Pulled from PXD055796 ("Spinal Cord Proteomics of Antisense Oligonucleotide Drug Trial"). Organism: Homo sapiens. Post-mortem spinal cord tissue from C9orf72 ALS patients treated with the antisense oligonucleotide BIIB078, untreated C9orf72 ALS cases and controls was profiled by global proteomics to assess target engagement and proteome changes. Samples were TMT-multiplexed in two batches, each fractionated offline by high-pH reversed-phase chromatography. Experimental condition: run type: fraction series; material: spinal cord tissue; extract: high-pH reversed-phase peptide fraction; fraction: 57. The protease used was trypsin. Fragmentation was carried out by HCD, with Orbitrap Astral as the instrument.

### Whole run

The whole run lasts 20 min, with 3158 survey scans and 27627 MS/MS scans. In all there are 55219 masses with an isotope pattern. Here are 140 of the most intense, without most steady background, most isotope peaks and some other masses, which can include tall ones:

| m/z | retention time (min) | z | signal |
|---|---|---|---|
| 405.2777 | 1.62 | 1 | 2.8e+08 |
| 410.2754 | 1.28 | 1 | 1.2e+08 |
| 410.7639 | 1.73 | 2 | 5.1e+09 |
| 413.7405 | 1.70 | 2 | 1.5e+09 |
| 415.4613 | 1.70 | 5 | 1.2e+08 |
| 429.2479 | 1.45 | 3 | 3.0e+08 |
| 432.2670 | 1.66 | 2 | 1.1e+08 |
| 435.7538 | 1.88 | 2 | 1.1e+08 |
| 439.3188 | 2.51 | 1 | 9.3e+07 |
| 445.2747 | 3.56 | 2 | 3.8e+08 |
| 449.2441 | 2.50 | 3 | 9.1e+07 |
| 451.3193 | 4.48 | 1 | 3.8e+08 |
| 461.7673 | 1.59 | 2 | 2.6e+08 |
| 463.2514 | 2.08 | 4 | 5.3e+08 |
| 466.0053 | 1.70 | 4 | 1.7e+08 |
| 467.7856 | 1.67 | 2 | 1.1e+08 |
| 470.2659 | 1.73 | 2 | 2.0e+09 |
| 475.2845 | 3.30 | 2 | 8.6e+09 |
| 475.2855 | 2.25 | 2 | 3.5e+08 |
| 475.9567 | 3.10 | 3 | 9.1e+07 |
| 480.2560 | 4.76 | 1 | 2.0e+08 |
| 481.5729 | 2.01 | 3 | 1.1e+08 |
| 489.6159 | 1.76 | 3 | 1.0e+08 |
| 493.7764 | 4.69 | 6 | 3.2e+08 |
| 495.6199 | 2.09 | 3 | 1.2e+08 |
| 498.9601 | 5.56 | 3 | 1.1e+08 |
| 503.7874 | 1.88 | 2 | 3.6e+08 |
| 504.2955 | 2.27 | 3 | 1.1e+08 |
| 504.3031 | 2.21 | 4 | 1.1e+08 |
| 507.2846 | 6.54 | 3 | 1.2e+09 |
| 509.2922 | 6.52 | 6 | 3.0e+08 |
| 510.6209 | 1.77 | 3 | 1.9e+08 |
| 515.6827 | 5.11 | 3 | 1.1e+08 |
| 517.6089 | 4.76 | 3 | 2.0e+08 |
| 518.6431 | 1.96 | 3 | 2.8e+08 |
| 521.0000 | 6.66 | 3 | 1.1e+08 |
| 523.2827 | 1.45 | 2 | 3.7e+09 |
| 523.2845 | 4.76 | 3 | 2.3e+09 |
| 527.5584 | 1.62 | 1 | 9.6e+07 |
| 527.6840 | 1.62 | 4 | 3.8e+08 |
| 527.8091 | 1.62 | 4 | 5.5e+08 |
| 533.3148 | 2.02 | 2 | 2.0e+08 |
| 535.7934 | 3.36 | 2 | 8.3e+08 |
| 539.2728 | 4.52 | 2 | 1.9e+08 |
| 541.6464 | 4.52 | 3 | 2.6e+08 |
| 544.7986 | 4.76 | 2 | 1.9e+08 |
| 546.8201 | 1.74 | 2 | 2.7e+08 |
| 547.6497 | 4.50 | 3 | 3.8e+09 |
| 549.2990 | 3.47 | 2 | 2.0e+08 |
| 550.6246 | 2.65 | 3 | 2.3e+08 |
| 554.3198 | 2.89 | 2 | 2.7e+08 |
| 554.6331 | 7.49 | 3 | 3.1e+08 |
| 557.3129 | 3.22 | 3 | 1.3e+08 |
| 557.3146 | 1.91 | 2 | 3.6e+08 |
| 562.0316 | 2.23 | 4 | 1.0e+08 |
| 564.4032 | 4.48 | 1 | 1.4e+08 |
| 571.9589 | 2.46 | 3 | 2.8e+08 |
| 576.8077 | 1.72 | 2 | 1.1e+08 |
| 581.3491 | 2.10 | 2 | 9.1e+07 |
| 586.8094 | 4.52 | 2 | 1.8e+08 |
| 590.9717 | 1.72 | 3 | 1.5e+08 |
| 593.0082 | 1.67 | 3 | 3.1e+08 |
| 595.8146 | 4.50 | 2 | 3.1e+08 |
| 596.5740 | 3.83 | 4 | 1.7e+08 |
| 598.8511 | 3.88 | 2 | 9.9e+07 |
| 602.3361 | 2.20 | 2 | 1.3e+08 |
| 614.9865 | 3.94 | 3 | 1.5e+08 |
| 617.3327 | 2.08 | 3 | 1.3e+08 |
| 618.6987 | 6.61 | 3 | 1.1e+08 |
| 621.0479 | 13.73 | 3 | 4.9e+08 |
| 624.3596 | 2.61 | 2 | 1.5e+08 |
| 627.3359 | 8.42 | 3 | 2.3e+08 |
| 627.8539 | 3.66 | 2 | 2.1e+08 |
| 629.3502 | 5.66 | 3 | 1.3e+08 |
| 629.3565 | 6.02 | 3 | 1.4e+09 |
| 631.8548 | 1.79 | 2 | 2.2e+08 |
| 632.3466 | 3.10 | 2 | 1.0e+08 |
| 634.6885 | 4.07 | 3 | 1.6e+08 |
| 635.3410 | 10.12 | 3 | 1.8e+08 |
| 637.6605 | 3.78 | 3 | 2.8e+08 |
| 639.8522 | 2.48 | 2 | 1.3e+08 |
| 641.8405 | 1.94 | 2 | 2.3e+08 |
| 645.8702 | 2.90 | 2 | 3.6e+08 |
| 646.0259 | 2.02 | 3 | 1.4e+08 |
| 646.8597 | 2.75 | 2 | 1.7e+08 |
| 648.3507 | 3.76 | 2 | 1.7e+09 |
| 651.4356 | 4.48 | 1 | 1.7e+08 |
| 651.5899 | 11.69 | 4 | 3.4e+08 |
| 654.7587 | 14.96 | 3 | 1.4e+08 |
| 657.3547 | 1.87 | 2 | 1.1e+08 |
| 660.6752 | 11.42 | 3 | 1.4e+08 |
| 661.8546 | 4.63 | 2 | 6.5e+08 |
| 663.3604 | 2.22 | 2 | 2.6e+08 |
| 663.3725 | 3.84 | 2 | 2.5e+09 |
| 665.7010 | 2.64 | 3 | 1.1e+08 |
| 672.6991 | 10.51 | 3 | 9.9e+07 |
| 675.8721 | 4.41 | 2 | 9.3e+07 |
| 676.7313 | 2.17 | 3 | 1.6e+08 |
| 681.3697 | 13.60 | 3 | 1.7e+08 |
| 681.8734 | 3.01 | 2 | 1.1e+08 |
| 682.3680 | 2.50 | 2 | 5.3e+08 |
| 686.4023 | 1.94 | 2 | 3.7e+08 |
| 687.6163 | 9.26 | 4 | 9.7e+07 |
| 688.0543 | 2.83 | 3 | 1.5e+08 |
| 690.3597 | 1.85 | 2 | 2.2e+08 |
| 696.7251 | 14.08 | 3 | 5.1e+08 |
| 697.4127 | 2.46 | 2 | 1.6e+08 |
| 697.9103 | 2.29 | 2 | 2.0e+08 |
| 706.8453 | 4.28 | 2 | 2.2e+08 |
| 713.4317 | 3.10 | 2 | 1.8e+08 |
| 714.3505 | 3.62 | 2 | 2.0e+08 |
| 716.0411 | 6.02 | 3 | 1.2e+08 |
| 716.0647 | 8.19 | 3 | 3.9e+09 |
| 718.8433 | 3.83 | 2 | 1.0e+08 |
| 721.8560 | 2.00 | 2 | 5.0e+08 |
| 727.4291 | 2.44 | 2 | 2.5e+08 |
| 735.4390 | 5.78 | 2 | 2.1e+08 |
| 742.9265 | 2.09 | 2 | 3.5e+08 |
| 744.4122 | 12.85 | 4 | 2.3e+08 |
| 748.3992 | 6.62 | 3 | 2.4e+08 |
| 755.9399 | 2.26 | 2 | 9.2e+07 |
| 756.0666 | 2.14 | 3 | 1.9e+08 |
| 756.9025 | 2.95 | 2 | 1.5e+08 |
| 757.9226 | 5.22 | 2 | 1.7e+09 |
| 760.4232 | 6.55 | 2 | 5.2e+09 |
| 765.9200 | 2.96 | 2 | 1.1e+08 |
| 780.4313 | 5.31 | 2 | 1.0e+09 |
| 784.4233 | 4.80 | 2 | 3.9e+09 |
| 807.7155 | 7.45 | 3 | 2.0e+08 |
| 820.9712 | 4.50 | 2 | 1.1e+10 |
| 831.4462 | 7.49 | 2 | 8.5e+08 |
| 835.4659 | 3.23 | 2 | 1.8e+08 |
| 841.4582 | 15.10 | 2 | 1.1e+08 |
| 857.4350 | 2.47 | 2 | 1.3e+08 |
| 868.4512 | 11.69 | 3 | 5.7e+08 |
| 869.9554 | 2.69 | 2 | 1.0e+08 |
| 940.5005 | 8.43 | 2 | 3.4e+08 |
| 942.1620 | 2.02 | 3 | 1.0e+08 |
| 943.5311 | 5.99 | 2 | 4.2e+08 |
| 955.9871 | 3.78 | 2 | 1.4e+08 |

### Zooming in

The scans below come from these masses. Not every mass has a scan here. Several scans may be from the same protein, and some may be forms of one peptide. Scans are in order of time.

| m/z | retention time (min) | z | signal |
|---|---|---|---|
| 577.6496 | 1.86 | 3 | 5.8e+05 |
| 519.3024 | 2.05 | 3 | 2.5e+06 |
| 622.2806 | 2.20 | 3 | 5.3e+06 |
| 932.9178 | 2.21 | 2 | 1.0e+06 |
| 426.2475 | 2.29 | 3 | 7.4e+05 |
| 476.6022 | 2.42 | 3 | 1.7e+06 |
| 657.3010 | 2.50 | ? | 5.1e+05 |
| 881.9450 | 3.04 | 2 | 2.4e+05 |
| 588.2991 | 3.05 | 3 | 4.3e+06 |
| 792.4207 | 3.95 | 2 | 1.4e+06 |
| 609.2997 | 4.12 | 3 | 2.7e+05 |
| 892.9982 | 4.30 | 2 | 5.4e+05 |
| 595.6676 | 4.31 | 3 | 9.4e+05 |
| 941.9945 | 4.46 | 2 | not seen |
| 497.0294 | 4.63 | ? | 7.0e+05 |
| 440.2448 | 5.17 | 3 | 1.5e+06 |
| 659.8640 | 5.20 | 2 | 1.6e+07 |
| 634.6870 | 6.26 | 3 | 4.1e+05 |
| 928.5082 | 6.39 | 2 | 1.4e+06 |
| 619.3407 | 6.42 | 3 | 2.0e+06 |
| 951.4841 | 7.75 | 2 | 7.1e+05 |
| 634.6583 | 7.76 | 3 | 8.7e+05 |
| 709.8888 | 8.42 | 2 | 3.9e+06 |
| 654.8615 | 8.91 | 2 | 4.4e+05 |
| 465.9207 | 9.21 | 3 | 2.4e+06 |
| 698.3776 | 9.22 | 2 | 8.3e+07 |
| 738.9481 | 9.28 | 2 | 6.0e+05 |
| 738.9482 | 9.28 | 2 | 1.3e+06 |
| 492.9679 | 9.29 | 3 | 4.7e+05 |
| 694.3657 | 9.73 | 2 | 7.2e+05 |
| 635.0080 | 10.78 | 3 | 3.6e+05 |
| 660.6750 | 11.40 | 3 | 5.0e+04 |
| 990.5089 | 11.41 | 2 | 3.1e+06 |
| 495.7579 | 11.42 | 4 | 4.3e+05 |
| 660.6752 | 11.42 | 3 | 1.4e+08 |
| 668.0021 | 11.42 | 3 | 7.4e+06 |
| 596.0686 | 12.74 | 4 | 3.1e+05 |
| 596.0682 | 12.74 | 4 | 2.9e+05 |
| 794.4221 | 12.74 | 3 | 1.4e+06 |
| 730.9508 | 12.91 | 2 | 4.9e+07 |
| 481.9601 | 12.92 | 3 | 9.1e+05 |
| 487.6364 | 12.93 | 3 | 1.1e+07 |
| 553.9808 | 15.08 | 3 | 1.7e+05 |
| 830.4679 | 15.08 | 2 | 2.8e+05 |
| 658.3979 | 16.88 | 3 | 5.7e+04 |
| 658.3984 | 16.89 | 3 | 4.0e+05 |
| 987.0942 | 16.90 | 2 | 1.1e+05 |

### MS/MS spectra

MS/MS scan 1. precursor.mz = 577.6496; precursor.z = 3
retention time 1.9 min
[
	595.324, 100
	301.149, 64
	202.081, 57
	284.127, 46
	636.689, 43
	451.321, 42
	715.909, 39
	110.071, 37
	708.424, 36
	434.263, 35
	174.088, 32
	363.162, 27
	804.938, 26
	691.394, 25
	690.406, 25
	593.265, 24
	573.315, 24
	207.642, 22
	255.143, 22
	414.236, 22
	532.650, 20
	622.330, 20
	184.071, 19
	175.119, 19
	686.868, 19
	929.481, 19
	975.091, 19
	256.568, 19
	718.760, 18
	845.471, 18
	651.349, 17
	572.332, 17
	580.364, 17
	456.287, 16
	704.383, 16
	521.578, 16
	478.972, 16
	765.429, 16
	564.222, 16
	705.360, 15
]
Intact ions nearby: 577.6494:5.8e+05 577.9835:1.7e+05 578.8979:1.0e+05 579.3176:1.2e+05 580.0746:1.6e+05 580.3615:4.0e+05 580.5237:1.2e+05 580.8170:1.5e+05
Plausible peptides:
#1 NSVLQSGLSHQEK(+304.21) - 99%
Identified fragments: 110.07 imm H; 174.09 a2; 184.07 b2-18; 202.08 b2; 284.13 b3-17; 301.15 b3; 414.24 b4; 451.32 y1; 580.36 y2; 595.32 y8^2; 690.41 y3-18; 691.39 y3-17; 708.42 y3; 715.91 y10^2; 765.43 y11^2; 845.47 y4

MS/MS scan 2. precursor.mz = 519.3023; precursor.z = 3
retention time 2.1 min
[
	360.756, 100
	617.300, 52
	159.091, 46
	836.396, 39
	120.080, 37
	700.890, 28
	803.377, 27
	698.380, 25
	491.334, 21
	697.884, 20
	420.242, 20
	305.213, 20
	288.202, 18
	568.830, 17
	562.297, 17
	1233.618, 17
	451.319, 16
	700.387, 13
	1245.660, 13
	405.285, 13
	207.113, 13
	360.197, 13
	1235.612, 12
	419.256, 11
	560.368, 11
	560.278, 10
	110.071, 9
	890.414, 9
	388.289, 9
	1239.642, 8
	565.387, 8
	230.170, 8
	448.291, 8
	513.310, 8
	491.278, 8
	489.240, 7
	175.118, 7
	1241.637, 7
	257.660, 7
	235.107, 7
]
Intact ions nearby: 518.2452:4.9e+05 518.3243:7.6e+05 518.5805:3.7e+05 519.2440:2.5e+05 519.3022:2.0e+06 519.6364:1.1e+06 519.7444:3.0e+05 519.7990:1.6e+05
Plausible peptides:
#1 (+304.21)-DATEDLRK(+304.21) - 95%
Identified fragments: 305.21 cleaved tag; 360.76 y3^2; 420.24 b1; 451.32 y1; 491.28 b2; 568.83 y7^2; 836.40 b5

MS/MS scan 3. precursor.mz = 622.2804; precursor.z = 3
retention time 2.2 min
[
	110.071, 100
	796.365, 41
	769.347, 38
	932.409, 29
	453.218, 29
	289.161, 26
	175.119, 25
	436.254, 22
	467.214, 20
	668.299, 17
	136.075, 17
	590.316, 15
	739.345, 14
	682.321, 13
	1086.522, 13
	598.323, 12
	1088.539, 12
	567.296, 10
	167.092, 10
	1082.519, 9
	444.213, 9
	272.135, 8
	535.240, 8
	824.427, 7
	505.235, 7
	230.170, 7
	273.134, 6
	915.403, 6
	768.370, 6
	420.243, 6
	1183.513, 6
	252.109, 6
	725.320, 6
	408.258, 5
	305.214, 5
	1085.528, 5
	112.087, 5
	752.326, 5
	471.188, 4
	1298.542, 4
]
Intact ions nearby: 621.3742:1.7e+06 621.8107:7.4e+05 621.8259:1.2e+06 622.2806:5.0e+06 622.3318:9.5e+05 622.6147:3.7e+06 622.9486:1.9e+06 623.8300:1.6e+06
Plausible peptides:
#1 (+304.21)-MMN(+0.98)GGHYTYSENR - 99%
Identified fragments: 110.07 imm H; 112.09 imm R-17; 136.08 imm Y; 175.12 y1; 252.11 int. GGH; 272.14 y2-17; 289.16 y2; 305.21 cleaved tag; 408.26 a1; 436.25 b1; 467.21 b6^2; 505.24 y4; 535.24 y8^2; 567.30 b2; 668.30 y5; 682.32 b3; 739.35 b4; 752.33 y6-17; 768.37 a5; 769.35 y6; 796.37 b5; 932.41 y7; 1183.51 y10; 1298.54 y11

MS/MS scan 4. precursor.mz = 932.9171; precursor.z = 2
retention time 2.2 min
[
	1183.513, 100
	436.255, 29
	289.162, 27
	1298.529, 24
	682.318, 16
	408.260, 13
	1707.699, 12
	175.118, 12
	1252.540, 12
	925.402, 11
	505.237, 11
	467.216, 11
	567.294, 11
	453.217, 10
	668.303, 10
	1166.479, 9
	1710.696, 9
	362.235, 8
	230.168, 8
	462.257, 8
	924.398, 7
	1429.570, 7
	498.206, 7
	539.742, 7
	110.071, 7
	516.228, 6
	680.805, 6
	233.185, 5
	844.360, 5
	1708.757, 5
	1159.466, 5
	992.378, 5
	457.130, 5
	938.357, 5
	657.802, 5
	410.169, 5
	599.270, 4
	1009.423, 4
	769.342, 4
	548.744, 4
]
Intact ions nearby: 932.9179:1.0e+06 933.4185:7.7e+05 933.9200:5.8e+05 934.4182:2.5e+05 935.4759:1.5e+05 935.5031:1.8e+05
Same neutral mass as scan 3, at another charge and at about the same time. Recurring here: that scan's b6^2, y1, y2, y4, y5, y6, y10 and y11.
Plausible peptides:
#1 (+304.21)-MMN(+0.98)GGHYTYSENR - 99%
Identified fragments: 110.07 imm H; 175.12 y1; 289.16 y2; 408.26 a1; 436.26 b1; 467.22 b6^2; 505.24 y4; 539.74 b7-18^2; 548.74 b7^2; 567.29 b2; 599.27 b8^2; 668.30 y5; 680.81 b9^2; 682.32 b3; 769.34 y6; 924.40 p-17^2; 1166.48 y10-17; 1183.51 y10; 1298.53 y11; 1429.57 y12

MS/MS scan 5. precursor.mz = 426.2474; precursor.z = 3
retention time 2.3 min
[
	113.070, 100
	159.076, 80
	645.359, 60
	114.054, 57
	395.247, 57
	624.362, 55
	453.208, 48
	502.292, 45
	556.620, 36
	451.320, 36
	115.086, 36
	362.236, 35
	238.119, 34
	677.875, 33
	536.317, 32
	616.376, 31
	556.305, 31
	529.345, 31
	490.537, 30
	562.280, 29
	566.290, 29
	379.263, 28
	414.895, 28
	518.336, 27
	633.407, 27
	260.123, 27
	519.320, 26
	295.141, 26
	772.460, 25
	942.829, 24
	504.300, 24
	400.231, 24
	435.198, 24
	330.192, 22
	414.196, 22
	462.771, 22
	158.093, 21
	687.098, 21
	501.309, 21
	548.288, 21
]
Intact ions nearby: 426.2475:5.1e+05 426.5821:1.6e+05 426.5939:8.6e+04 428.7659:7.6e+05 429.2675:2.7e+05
Plausible peptides: unassigned

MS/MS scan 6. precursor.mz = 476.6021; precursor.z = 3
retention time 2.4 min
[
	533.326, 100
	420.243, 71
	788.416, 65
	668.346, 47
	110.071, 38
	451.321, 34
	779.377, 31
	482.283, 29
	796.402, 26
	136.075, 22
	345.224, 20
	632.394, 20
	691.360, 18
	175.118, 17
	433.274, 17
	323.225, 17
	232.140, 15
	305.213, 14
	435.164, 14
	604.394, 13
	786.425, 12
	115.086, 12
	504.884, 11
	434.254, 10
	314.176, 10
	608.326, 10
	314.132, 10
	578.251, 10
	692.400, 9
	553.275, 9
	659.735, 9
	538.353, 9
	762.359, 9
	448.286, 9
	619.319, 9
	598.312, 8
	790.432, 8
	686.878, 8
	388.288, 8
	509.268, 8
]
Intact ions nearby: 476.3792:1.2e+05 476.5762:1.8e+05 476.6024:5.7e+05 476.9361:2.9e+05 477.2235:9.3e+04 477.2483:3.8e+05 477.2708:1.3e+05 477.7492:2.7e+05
Plausible peptides:
#1 (+304.21)-DLVQGEHLGR - 99%
Identified fragments: 110.07 imm H; 175.12 y1; 232.14 y2; 305.21 cleaved tag; 345.22 y3; 420.24 b1; 482.28 y4; 533.33 b2; 604.39 a3; 632.39 b3; 668.35 y6; 779.38 y7-17; 796.40 y7

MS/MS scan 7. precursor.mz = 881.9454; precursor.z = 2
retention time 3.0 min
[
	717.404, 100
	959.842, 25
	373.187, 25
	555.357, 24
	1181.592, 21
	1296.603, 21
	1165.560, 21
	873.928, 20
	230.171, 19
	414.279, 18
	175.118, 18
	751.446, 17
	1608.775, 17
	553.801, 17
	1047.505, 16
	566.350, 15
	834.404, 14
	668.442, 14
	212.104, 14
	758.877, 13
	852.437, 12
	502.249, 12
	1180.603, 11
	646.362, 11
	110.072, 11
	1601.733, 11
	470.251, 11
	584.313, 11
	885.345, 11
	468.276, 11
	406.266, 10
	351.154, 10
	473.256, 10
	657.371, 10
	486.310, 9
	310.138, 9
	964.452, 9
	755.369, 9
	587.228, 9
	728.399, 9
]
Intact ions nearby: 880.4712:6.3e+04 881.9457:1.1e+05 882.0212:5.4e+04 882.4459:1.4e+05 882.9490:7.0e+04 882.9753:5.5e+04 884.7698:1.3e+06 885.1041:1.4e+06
Plausible peptides:
#1 (+304.21)-YDNHPDPAFGVAR - 90%
Identified fragments: 110.07 imm H; 175.12 y1; 310.14 int. PDP; 373.19 int. PAFG; 468.28 b1; 717.40 y7; 834.40 b4

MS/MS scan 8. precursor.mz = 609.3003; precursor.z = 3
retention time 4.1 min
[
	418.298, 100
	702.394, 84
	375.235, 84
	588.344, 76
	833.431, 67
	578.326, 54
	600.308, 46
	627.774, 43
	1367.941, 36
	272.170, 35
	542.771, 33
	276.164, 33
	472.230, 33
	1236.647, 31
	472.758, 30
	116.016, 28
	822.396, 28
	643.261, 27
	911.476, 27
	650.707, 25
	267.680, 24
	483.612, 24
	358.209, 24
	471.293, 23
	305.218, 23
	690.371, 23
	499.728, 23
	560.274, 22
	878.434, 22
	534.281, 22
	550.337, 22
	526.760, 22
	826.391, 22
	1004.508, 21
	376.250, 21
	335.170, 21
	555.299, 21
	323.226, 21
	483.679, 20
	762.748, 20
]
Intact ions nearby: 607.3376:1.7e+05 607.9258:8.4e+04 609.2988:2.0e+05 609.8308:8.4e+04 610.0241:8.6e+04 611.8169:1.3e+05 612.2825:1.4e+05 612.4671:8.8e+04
Plausible peptides:
#1 (+304.21)-LC(+57.02)EN(+0.98)GNMNNVVTR - 85%
Identified fragments: 276.16 y2; 358.21 y3-17; 375.24 y3; 418.30 b1; 550.34 a2; 560.27 y10^2; 578.33 b2; 588.34 y5; 702.39 y6; 822.40 b4; 833.43 y7; 1004.51 y9

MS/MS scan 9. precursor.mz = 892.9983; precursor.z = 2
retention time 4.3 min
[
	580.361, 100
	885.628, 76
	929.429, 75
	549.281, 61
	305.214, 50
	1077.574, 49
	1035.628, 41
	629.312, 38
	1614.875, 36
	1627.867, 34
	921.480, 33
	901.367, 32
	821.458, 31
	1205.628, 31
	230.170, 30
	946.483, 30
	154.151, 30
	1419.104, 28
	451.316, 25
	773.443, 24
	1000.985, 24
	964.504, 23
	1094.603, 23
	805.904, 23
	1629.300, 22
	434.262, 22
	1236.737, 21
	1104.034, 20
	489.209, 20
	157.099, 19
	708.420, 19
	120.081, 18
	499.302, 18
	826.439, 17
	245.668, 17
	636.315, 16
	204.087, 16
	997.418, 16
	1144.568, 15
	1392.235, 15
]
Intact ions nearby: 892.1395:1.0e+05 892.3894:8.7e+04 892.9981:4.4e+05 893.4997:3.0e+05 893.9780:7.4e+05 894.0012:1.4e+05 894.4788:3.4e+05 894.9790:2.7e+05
Plausible peptides:
#1 (+304.21)-EDSNLTLQEK(+304.21) - 99%
Identified fragments: 305.21 cleaved tag; 434.26 b1; 451.32 y1; 549.28 b2; 580.36 y2; 636.32 b3; 708.42 y3; 946.48 b6-18; 964.50 b6; 1035.63 y6; 1077.57 b7; 1205.63 b8

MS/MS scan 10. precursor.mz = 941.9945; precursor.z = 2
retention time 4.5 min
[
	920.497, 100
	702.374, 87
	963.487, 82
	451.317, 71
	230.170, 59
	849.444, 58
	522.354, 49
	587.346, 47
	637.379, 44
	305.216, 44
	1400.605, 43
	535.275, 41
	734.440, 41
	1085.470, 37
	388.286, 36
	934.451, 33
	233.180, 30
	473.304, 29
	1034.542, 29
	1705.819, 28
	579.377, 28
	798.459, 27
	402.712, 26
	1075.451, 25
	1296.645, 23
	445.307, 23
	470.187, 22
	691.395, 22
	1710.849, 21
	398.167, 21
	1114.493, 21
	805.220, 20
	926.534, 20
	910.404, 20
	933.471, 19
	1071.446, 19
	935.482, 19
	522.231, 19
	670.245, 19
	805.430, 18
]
Plausible peptides:
#1 (+304.21)-PANDFNPDADAK(+304.21) - 99%
Identified fragments: 305.22 cleaved tag; 398.17 int. NPDA; 445.31 a2; 451.32 y1; 470.19 int. PDADA; 473.30 b2; 522.35 y2; 587.35 b3; 637.38 y3; 691.40 y4-17; 702.37 b4; 805.43 y5-18; 849.44 b5; 920.50 y6; 933.47 p-17^2; 963.49 b6; 1034.54 y7; 1296.65 y9

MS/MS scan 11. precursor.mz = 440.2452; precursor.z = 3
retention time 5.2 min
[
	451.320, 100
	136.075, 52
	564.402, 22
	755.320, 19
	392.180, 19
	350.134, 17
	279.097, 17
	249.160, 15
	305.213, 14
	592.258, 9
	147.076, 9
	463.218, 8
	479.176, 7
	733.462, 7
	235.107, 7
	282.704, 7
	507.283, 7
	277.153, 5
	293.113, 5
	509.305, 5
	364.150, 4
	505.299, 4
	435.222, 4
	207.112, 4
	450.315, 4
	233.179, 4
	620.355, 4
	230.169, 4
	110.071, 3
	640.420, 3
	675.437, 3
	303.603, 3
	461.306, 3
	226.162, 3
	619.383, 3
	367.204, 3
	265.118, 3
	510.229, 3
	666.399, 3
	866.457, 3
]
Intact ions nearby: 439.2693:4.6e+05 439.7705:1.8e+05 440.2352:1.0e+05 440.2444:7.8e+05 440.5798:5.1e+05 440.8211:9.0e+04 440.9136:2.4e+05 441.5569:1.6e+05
Plausible peptides:
#1 LYDAYELK(+304.21) - 95%
Identified fragments: 136.08 imm Y; 207.11 int. AY-28; 226.16 y1^2; 235.11 int. AY; 249.16 a2; 265.12 int. YE-28; 277.15 b2; 279.10 int. YD; 282.70 y2^2; 293.11 int. YE; 305.21 cleaved tag; 350.13 int. YDA; 364.15 int. AYE; 392.18 b3; 435.22 a4; 451.32 y1; 463.22 b4; 479.18 int. DAYE; 564.40 y2; 675.44 y3-18; 755.32 b6

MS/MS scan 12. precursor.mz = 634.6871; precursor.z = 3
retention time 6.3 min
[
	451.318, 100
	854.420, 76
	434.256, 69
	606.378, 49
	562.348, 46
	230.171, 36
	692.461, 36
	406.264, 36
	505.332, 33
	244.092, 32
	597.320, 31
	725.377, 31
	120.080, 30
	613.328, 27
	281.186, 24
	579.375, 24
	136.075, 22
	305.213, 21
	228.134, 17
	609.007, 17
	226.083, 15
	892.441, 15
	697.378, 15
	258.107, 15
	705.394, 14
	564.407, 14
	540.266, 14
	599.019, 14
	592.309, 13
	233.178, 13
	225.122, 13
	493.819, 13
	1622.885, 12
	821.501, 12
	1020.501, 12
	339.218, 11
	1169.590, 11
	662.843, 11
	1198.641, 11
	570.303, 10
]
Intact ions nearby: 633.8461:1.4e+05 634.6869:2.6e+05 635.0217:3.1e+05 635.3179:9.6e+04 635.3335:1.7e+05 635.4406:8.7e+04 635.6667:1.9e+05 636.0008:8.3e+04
Plausible peptides:
#1 (+304.21)-EYQELNELQK(+304.21) - 99%
Identified fragments: 136.08 imm Y; 226.08 int. NE-18; 228.13 int. LN; 244.09 int. NE; 258.11 int. QE; 305.21 cleaved tag; 406.26 a1; 434.26 b1; 451.32 y1; 562.35 y2-17; 579.38 y2; 597.32 b2; 692.46 y3; 697.38 a3; 725.38 b3; 821.50 y4; 854.42 b4

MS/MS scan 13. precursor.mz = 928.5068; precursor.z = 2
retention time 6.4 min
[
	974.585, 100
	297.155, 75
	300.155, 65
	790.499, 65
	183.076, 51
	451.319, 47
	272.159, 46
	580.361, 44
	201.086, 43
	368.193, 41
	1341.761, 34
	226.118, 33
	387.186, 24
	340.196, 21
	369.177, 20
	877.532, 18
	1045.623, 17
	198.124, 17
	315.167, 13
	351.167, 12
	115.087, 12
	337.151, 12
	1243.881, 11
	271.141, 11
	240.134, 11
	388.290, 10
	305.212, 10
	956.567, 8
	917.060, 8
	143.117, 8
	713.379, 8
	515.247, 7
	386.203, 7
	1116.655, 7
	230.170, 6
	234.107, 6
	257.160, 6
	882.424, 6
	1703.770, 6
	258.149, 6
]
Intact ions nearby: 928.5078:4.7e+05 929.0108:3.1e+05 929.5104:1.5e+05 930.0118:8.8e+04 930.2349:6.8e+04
Plausible peptides:
#1 (+42.01)-SAVSQPQAAPSPLEK(+304.21) - 99%
Identified fragments: 183.08 b2-18; 198.12 int. QP-28; 201.09 b2; 226.12 int. QP; 240.13 int. AAP; 271.14 int. QAA; 272.16 a3; 297.16 int. PQA; 300.16 b3; 305.21 cleaved tag; 315.17 int. VSQ; 368.19 int. PQAA; 369.18 b4-18; 386.20 int. AVSQ; 387.19 b4; 451.32 y1; 515.25 b5; 580.36 y2; 790.50 y4; 877.53 y5; 882.42 b9; 956.57 y6-18; 974.59 y6; 1045.62 y7; 1116.66 y8; 1341.76 y10

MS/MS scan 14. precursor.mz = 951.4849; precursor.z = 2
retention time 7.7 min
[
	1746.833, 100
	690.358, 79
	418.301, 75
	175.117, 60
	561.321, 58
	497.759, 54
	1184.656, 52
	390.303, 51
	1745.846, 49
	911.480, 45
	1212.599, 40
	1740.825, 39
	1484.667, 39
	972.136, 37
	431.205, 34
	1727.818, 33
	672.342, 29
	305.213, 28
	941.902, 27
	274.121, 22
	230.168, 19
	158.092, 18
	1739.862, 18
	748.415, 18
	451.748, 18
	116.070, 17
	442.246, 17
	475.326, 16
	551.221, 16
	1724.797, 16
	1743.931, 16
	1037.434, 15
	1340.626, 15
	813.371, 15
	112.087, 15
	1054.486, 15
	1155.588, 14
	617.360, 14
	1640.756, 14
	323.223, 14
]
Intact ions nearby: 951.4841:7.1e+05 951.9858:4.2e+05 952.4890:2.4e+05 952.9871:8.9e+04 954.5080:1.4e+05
Plausible peptides:
#1 (+304.21)-LGSGEYTAEELC(+57.02)IR - 99%
Identified fragments: 112.09 imm R-17; 158.09 y1-17; 175.12 y1; 274.12 int. LC(+57.02); 305.21 cleaved tag; 390.30 a1; 418.30 b1; 431.21 y3-17; 475.33 b2; 561.32 y4; 672.34 y5-18; 690.36 y5; 748.42 b5; 911.48 b6; 1212.60 b9; 1340.63 y11; 1484.67 y13; 1727.82 b13

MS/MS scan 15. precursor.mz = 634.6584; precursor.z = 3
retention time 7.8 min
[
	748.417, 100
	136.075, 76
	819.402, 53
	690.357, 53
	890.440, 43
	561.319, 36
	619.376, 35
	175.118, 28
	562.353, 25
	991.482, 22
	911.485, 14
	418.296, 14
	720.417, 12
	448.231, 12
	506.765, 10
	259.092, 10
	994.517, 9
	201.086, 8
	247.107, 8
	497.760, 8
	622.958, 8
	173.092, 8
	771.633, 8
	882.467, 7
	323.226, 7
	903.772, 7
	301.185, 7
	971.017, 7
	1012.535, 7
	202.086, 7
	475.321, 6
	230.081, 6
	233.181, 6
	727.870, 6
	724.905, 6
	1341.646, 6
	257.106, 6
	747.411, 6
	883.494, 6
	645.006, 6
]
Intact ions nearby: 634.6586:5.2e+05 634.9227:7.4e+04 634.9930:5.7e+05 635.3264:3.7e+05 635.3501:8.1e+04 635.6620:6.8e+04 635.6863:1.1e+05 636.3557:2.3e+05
Same neutral mass as scan 14, in a different charge state and at about the same time. Recurring here: scan 14's b1, b2, b5, b6, y1, y4 and y5.
Plausible peptides:
#1 (+304.21)-LGSGEYTAEELC(+57.02)IR - 99%
Identified fragments: 136.08 imm Y; 173.09 int. TA; 175.12 y1; 201.09 int. AE; 259.09 int. EE; 418.30 b1; 448.23 y3; 475.32 b2; 561.32 y4; 562.35 b3; 619.38 b4; 690.36 y5; 720.42 a5; 748.42 b5; 819.40 y6; 890.44 y7; 911.49 b6; 991.48 y8; 994.52 b7-18; 1012.54 b7; 1341.65 b10

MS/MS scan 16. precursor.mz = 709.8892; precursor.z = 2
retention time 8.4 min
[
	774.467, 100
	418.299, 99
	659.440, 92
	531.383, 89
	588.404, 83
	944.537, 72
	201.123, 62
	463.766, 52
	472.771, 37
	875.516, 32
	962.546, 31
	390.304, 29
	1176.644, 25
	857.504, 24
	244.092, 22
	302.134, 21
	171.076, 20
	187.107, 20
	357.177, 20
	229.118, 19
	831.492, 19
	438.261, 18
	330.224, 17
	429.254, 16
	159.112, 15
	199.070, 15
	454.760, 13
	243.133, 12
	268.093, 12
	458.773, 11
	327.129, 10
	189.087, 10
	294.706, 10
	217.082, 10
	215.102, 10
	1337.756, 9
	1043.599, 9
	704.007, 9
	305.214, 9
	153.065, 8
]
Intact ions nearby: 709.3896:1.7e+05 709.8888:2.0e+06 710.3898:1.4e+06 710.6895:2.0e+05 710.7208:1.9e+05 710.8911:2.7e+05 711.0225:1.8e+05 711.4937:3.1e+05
Plausible peptides: no confident match

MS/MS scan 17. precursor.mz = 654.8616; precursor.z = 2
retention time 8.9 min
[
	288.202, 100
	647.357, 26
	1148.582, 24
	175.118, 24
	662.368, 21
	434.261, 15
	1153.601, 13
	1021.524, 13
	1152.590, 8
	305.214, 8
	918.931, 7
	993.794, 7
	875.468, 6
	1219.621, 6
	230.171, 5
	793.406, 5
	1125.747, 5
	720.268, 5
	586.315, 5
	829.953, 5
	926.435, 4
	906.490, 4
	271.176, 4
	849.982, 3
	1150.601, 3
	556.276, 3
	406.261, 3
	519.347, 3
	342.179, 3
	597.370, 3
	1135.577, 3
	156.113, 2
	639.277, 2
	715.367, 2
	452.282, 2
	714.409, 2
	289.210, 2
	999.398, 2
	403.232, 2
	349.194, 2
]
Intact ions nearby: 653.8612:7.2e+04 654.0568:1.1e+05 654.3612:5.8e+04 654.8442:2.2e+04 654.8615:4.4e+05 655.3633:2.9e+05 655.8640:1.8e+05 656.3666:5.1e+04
Plausible peptides:
#1 (+304.21)-ELDMLDIR - 98%
Identified fragments: 175.12 y1; 271.18 y2-17; 288.20 y2; 305.21 cleaved tag; 403.23 y3; 406.26 a1; 434.26 b1; 519.35 a2; 647.36 y5; 662.37 b3; 793.41 b4; 875.47 y7; 906.49 b5; 1021.52 b6

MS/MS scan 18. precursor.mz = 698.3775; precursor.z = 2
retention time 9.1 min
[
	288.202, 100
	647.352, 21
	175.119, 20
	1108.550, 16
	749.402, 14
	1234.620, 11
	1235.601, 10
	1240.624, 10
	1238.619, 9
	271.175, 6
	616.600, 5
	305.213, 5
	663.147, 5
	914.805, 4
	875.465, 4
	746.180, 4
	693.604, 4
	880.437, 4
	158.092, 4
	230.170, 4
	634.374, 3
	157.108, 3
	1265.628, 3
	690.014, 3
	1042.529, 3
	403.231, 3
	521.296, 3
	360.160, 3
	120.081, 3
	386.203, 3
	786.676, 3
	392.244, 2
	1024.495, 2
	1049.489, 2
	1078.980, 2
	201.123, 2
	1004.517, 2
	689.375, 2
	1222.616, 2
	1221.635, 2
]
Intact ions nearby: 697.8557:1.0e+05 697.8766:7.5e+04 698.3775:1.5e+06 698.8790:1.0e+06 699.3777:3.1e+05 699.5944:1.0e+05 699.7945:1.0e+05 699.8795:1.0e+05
Relative to scan 17, the neutral mass is about 87.03 Da heavier. The peaks in common include scan 17's y1, y2, y3, y5 and y7. Moved by the same mass: scan 17's b1 to 521.30 (b2 here), b3 to 749.40 (b4 here), b4 to 880.44 (b5 here), b6 to 1108.55 (b7 here).
Plausible peptides:
#1 (+304.21)-SELDMLDIR - 99%
Identified fragments: 157.11 y1-18; 158.09 y1-17; 175.12 y1; 271.18 y2-17; 288.20 y2; 305.21 cleaved tag; 360.16 int. LDM; 386.20 y3-17; 392.24 b1; 403.23 y3; 521.30 b2; 634.37 b3; 647.35 y5; 689.38 p-18^2; 749.40 b4; 875.47 y7; 880.44 b5; 1004.52 y8; 1108.55 b7; 1221.64 b8

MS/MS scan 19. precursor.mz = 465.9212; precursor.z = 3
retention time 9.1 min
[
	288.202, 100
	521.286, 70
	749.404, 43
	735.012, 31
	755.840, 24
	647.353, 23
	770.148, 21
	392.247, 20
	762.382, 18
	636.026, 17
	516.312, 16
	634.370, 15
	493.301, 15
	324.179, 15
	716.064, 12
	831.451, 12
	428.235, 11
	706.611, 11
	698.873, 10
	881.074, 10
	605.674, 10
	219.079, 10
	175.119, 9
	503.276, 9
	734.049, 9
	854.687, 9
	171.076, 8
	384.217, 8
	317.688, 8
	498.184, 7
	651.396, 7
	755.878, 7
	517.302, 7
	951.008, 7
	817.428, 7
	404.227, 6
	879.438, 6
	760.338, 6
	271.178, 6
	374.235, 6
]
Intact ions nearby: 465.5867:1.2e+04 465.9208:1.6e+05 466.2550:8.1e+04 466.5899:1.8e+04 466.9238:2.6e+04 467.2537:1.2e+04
Same neutral mass as scan 18, in a different charge state and at about the same time. The peaks in common include scan 18's b1, b2, b3, b4, y1, y2 and y5.
Plausible peptides:
#1 (+304.21)-SELDMLDIR - 99%
Identified fragments: 175.12 y1; 271.18 y2-17; 288.20 y2; 324.18 y5^2; 392.25 b1; 493.30 a2; 503.28 b2-18; 516.31 y4; 521.29 b2; 634.37 b3; 647.35 y5; 749.40 b4; 762.38 y6

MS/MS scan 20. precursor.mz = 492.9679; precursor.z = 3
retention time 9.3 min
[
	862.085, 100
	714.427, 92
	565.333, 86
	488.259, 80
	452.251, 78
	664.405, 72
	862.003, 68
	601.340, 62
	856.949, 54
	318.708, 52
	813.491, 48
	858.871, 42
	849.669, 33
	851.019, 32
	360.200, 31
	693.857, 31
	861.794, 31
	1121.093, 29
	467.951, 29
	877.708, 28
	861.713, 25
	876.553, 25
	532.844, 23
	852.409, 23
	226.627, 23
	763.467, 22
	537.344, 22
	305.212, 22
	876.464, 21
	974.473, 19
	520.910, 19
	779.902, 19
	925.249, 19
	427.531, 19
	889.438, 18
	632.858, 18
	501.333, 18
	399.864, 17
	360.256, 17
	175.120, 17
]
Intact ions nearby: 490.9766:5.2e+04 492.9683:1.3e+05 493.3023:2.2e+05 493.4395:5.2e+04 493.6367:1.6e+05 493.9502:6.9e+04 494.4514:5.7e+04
Plausible peptides:
#1 (+304.21)-M(+15.99)LVVLLQANR - 99%
Identified fragments: 175.12 y1; 360.20 y3; 452.25 b1; 488.26 y4; 501.33 b2-64; 537.34 a2; 565.33 b2; 601.34 y5; 664.41 b3; 714.43 y6; 763.47 b4; 813.49 y7; 876.55 b5

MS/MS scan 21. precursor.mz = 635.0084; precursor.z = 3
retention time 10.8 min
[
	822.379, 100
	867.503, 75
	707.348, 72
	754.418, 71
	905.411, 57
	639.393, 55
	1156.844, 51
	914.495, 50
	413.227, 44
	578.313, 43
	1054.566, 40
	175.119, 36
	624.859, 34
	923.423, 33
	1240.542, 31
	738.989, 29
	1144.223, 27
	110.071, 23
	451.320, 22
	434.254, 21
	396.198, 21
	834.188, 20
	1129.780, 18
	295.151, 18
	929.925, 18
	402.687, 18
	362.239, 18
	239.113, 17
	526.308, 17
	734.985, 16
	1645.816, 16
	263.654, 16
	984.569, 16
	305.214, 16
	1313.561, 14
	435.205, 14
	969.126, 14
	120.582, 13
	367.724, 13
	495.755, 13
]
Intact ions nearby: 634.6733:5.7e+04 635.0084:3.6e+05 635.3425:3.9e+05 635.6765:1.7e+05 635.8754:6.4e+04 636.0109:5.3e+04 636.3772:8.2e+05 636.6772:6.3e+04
Plausible peptides:
#1 (+304.21)-GTDEDTIIDIITHR - 99%
Identified fragments: 110.07 imm H; 175.12 y1; 239.11 int. TH; 263.65 y4^2; 295.15 y2-17; 305.21 cleaved tag; 362.24 b1; 396.20 y3-17; 413.23 y3; 434.25 y7^2; 526.31 y4; 578.31 b3; 639.39 y5; 707.35 b4; 754.42 y6; 822.38 b5; 867.50 y7; 905.41 b6-18; 923.42 b6

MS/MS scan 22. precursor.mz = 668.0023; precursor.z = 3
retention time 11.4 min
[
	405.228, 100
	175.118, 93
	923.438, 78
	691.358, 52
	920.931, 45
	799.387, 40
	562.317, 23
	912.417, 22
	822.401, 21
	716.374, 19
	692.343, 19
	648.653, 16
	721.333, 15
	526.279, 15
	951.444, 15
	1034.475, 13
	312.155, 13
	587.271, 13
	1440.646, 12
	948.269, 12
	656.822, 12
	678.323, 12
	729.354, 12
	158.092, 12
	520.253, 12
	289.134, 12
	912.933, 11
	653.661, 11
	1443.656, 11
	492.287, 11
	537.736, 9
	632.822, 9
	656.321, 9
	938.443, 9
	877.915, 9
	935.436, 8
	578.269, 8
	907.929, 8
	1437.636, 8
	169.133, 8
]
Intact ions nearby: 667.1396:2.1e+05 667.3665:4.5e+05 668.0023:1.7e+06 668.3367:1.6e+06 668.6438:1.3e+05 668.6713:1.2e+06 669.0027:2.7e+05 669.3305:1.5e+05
Plausible peptides: no confident match

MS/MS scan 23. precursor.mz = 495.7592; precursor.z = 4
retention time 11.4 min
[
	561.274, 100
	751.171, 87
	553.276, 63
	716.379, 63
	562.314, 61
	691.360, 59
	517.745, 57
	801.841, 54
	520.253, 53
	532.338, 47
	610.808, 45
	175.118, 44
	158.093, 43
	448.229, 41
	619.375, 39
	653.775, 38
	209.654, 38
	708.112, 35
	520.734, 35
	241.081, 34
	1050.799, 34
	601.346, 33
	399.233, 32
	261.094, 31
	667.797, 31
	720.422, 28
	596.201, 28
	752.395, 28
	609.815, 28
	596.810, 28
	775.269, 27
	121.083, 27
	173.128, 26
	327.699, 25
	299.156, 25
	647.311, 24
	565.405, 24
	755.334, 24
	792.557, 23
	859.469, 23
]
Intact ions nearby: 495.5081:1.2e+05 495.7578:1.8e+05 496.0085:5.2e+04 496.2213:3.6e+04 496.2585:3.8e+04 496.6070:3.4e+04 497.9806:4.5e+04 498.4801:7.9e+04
Plausible peptides:
#1 (+304.21)-GAEEMETVIPVDVMR - 90%
Identified fragments: 158.09 y1-17; 175.12 y1; 520.25 y4; 562.31 b3; 691.36 b4; 716.38 y6

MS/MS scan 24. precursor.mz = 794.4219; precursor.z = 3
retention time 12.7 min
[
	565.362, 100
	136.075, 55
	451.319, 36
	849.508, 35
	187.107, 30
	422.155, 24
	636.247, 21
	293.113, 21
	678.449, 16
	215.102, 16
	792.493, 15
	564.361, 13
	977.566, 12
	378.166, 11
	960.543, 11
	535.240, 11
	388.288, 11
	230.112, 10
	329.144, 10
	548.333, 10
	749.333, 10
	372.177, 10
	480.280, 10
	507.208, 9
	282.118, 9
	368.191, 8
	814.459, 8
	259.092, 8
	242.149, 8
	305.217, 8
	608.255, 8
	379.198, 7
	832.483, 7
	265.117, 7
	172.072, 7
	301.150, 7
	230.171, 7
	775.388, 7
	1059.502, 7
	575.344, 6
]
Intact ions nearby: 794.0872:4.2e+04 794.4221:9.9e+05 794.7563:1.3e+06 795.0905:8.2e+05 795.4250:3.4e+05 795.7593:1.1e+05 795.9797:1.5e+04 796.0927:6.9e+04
Plausible peptides:
#1 DVYEELLTQAEIQGNINK(+304.21) - 99%
Identified fragments: 136.08 imm Y; 172.07 int. GN; 187.11 a2; 215.10 b2; 230.11 int. TQ; 242.15 int. IQ; 259.09 int. EE; 265.12 int. YE-28; 293.11 int. YE; 301.15 int. TQA; 329.14 int. QAE; 372.18 int. EEL; 378.17 b3; 422.16 int. YEE; 451.32 y1; 507.21 b4; 535.24 int. YEEL; 548.33 y2-17; 565.36 y2; 608.26 a5; 636.25 b5; 678.45 y3; 749.33 b6; 792.49 y4; 832.48 y5-17; 849.51 y5; 960.54 y6-17; 977.57 y6

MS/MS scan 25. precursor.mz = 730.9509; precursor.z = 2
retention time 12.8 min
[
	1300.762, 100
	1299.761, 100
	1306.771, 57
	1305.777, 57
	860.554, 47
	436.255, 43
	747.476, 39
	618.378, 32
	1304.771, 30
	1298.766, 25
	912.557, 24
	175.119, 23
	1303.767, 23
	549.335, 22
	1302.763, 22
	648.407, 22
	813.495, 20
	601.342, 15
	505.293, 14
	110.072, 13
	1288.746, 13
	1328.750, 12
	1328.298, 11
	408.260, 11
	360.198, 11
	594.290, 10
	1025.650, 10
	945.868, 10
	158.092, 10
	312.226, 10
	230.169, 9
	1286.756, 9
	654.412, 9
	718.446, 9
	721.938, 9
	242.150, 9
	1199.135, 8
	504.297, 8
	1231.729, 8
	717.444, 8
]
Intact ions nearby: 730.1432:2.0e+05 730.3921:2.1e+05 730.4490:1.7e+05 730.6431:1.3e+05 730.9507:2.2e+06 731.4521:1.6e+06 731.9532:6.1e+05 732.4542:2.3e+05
Compared with scan 20, this peptide measures about 15.99 Da lighter. The peaks in common include scan 20's y1, y3, y5 and y7. Shifted by that mass: that scan's b1 to 436.26, b2 to 549.34, b3 to 648.41, b4 to 747.48, b5 to 860.55.
Plausible peptides:
#1 (+304.21)-MLVVLLQANR - 99%
Identified fragments: 158.09 y1-17; 175.12 y1; 312.23 int. LVV; 360.20 y3; 408.26 a1; 436.26 b1; 549.34 b2; 601.34 y5; 648.41 b3; 721.94 p-18^2; 747.48 b4; 813.50 y7; 860.55 b5; 912.56 y8; 1025.65 y9

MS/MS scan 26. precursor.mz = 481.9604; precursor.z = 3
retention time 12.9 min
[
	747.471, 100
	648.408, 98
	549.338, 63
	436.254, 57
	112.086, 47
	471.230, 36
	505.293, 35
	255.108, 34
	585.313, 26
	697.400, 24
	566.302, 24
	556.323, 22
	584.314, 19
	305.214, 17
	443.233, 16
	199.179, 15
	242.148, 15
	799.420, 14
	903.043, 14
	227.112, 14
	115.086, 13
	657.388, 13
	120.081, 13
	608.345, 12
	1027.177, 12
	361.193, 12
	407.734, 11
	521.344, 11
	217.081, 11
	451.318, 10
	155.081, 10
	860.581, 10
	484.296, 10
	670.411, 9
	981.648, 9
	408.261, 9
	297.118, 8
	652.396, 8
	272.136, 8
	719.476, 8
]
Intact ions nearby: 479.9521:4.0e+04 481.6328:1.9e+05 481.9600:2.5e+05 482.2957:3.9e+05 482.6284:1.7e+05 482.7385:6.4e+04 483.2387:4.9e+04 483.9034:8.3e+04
Relative to scan 25, the neutral mass is about 17.03 Da lighter. Recurring here: that scan's b1, b2, b3 and b4. Moved by the same mass: scan 25's y5 to 584.31.
Plausible peptides:
#1 (+304.21)-MLVVLLQAN(-17.03)R - 70%
#2 (+304.21)-MLVVLLQ(-17.03)ANR - 5%
Identified fragments, taking the likeliest candidate: 112.09 imm R-17; 242.15 int. LQ; 255.11 y2-17; 272.14 y2; 297.12 int. QAN(-17.03); 305.21 cleaved tag; 408.26 a1; 436.25 b1; 471.23 y4; 521.34 a2; 549.34 b2; 584.31 y5; 648.41 b3; 697.40 y6; 719.48 a4; 747.47 b4

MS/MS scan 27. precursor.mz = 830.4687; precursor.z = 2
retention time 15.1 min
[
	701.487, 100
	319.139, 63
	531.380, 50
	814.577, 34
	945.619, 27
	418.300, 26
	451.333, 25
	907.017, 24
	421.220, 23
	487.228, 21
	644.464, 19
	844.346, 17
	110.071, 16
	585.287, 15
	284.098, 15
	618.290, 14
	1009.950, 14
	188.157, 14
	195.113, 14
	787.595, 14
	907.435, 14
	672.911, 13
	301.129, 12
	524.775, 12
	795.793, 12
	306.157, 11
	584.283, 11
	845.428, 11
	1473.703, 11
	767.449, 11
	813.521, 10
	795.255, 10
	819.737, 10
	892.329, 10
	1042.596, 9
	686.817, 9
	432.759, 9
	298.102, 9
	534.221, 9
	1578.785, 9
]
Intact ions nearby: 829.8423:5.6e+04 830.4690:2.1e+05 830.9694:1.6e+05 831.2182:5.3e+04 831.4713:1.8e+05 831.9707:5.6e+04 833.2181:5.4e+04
Plausible peptides:
#1 (+304.21)-LILGLMMPPAHY - 99%
Identified fragments: 110.07 imm H; 195.11 int. PP; 301.13 y2-18; 306.16 int. PAH; 319.14 y2; 418.30 b1; 487.23 y4; 531.38 b2; 584.28 y5; 644.46 b3; 701.49 b4; 814.58 b5; 945.62 b6

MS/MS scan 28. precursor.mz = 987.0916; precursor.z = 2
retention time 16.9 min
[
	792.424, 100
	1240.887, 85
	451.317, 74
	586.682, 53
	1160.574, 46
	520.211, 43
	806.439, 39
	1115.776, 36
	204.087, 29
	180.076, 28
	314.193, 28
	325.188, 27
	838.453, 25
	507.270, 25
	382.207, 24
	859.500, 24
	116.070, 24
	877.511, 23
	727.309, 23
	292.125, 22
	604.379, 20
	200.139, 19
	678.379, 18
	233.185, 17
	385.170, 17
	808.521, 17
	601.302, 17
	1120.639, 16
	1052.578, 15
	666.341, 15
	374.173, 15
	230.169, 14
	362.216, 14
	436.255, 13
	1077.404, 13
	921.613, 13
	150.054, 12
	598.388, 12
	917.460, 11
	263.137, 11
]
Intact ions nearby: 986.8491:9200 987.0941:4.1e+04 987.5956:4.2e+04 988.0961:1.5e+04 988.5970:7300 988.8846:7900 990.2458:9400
Plausible peptides:
#1 (+304.21)-MLENIFLPLFK(+304.21) - 99%
Identified fragments: 436.26 b1; 451.32 y1; 598.39 y2; 678.38 b3; 792.42 b4; 808.52 y4; 921.61 y5; 1052.58 b6

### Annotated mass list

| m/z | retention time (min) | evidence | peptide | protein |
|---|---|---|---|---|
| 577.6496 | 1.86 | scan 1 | NSVLQSGLSHQEK(+304.21) | AMPD3 |
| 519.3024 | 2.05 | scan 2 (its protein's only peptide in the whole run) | (+304.21)-DATEDLRK(+304.21) | TMED8 (rests on one peptide) |
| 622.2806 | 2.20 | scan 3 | (+304.21)-MMN(+0.98)GGHYTYSENR | PARK7 |
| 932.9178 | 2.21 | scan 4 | (+304.21)-MMN(+0.98)GGHYTYSENR | PARK7 |
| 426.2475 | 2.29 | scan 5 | not assigned | - |
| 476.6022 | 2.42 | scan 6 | (+304.21)-DLVQGEHLGR | JAK1 |
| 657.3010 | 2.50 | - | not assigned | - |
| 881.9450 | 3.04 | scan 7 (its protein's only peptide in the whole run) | (+304.21)-YDNHPDPAFGVAR | TRIM67 (or a close relative) (rests on one peptide) |
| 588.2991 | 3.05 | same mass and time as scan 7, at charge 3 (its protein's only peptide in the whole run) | (+304.21)-YDNHPDPAFGVAR | TRIM67 (or a close relative) (rests on one peptide) |
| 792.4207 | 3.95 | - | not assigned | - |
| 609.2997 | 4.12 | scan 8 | (+304.21)-LC(+57.02)EN(+0.98)GNMNNVVTR | USP15 |
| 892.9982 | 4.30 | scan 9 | (+304.21)-EDSNLTLQEK(+304.21) | IQGAP1 |
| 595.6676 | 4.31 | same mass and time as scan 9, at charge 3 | (+304.21)-EDSNLTLQEK(+304.21) | IQGAP1 |
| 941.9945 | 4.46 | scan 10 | (+304.21)-PANDFNPDADAK(+304.21) | ANXA6 |
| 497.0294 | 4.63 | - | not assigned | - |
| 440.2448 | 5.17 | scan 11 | LYDAYELK(+304.21) | ANXA5 |
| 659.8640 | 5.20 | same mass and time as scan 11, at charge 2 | LYDAYELK(+304.21) | ANXA5 |
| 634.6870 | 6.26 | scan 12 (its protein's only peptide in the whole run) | (+304.21)-EYQELNELQK(+304.21) | PARP14 (rests on one peptide) |
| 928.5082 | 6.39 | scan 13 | (+42.01)-SAVSQPQAAPSPLEK(+304.21) | ABLIM2 |
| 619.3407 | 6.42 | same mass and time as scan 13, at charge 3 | (+42.01)-SAVSQPQAAPSPLEK(+304.21) | ABLIM2 |
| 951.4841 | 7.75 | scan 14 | (+304.21)-LGSGEYTAEELC(+57.02)IR | JAK1 |
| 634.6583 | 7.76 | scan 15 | (+304.21)-LGSGEYTAEELC(+57.02)IR | JAK1 |
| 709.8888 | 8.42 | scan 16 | not assigned | - |
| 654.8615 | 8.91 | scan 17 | (+304.21)-ELDMLDIR | ANXA6 (or a close relative) |
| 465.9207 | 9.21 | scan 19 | (+304.21)-SELDMLDIR | ANXA6 |
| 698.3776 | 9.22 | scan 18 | (+304.21)-SELDMLDIR | ANXA6 |
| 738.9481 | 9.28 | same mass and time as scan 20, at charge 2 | (+304.21)-M(+15.99)LVVLLQANR | ANXA5 |
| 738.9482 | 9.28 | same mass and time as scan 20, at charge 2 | (+304.21)-M(+15.99)LVVLLQANR | ANXA5 |
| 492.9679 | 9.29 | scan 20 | (+304.21)-M(+15.99)LVVLLQANR | ANXA5 |
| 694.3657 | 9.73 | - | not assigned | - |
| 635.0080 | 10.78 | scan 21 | (+304.21)-GTDEDTIIDIITHR | ANXA6 |
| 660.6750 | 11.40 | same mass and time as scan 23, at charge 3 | (+304.21)-GAEEMETVIPVDVMR | PARK7 |
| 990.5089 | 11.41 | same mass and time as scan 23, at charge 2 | (+304.21)-GAEEMETVIPVDVMR | PARK7 |
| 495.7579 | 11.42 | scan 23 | (+304.21)-GAEEMETVIPVDVMR | PARK7 |
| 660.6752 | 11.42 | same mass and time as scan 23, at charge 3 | (+304.21)-GAEEMETVIPVDVMR | PARK7 |
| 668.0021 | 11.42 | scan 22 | not assigned | - |
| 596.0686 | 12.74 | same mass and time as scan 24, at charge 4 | DVYEELLTQAEIQGNINK(+304.21) | IQGAP1 |
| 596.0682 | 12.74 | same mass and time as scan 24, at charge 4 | DVYEELLTQAEIQGNINK(+304.21) | IQGAP1 |
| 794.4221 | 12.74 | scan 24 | DVYEELLTQAEIQGNINK(+304.21) | IQGAP1 |
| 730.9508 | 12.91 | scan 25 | (+304.21)-MLVVLLQANR | ANXA5 |
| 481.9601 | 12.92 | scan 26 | (+304.21)-MLVVLLQAN(-17.03)R (uncertain) | ANXA5, if the peptide is right |
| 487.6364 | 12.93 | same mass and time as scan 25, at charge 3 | (+304.21)-MLVVLLQANR | ANXA5 |
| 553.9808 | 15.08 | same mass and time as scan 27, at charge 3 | (+304.21)-LILGLMMPPAHY | ANXA6 |
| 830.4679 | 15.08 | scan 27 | (+304.21)-LILGLMMPPAHY | ANXA6 |
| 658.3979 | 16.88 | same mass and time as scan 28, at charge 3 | (+304.21)-MLENIFLPLFK(+304.21) | AMPD3 |
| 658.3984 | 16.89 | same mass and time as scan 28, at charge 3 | (+304.21)-MLENIFLPLFK(+304.21) | AMPD3 |
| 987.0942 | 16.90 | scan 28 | (+304.21)-MLENIFLPLFK(+304.21) | AMPD3 |

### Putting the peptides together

- Scans 1 and 28: 2 peptides of AMP deaminase 3 (AMPD3, Q01432). These scans cover residues 492-502 and 699-711 of its 767 residues.
- Scans 3, 4 and 23: 2 peptides of Parkinson disease protein 7 (PARK7, Q99497). These scans cover residues 13-27 and 133-145 of its 189 residues.
- Scans 6, 14 and 15: 2 peptides of Tyrosine-protein kinase JAK1 (JAK1, P23458). These scans cover residues 50-63 and 582-591 of its 1154 residues.
- Scans 9 and 24: 2 peptides of Ras GTPase-activating-like protein IQGAP1 (IQGAP1, P46940). These scans cover residues 285-302 and 1446-1455 of its 1657 residues.
- Scans 10, 17, 18, 19, 21 and 27: 5 peptides of Annexin A6 (ANXA6, P08133). These scans cover residues 282-290, 359-370, 380-393 and 428-439 of its 673 residues. 1 of the peptides could also come from a close relative.
- Scans 11, 20 and 25: 2 peptides of Annexin A5 (ANXA5, P08758). These scans cover residues 90-97 and 152-161 of its 320 residues. Scan 26 may belong here too.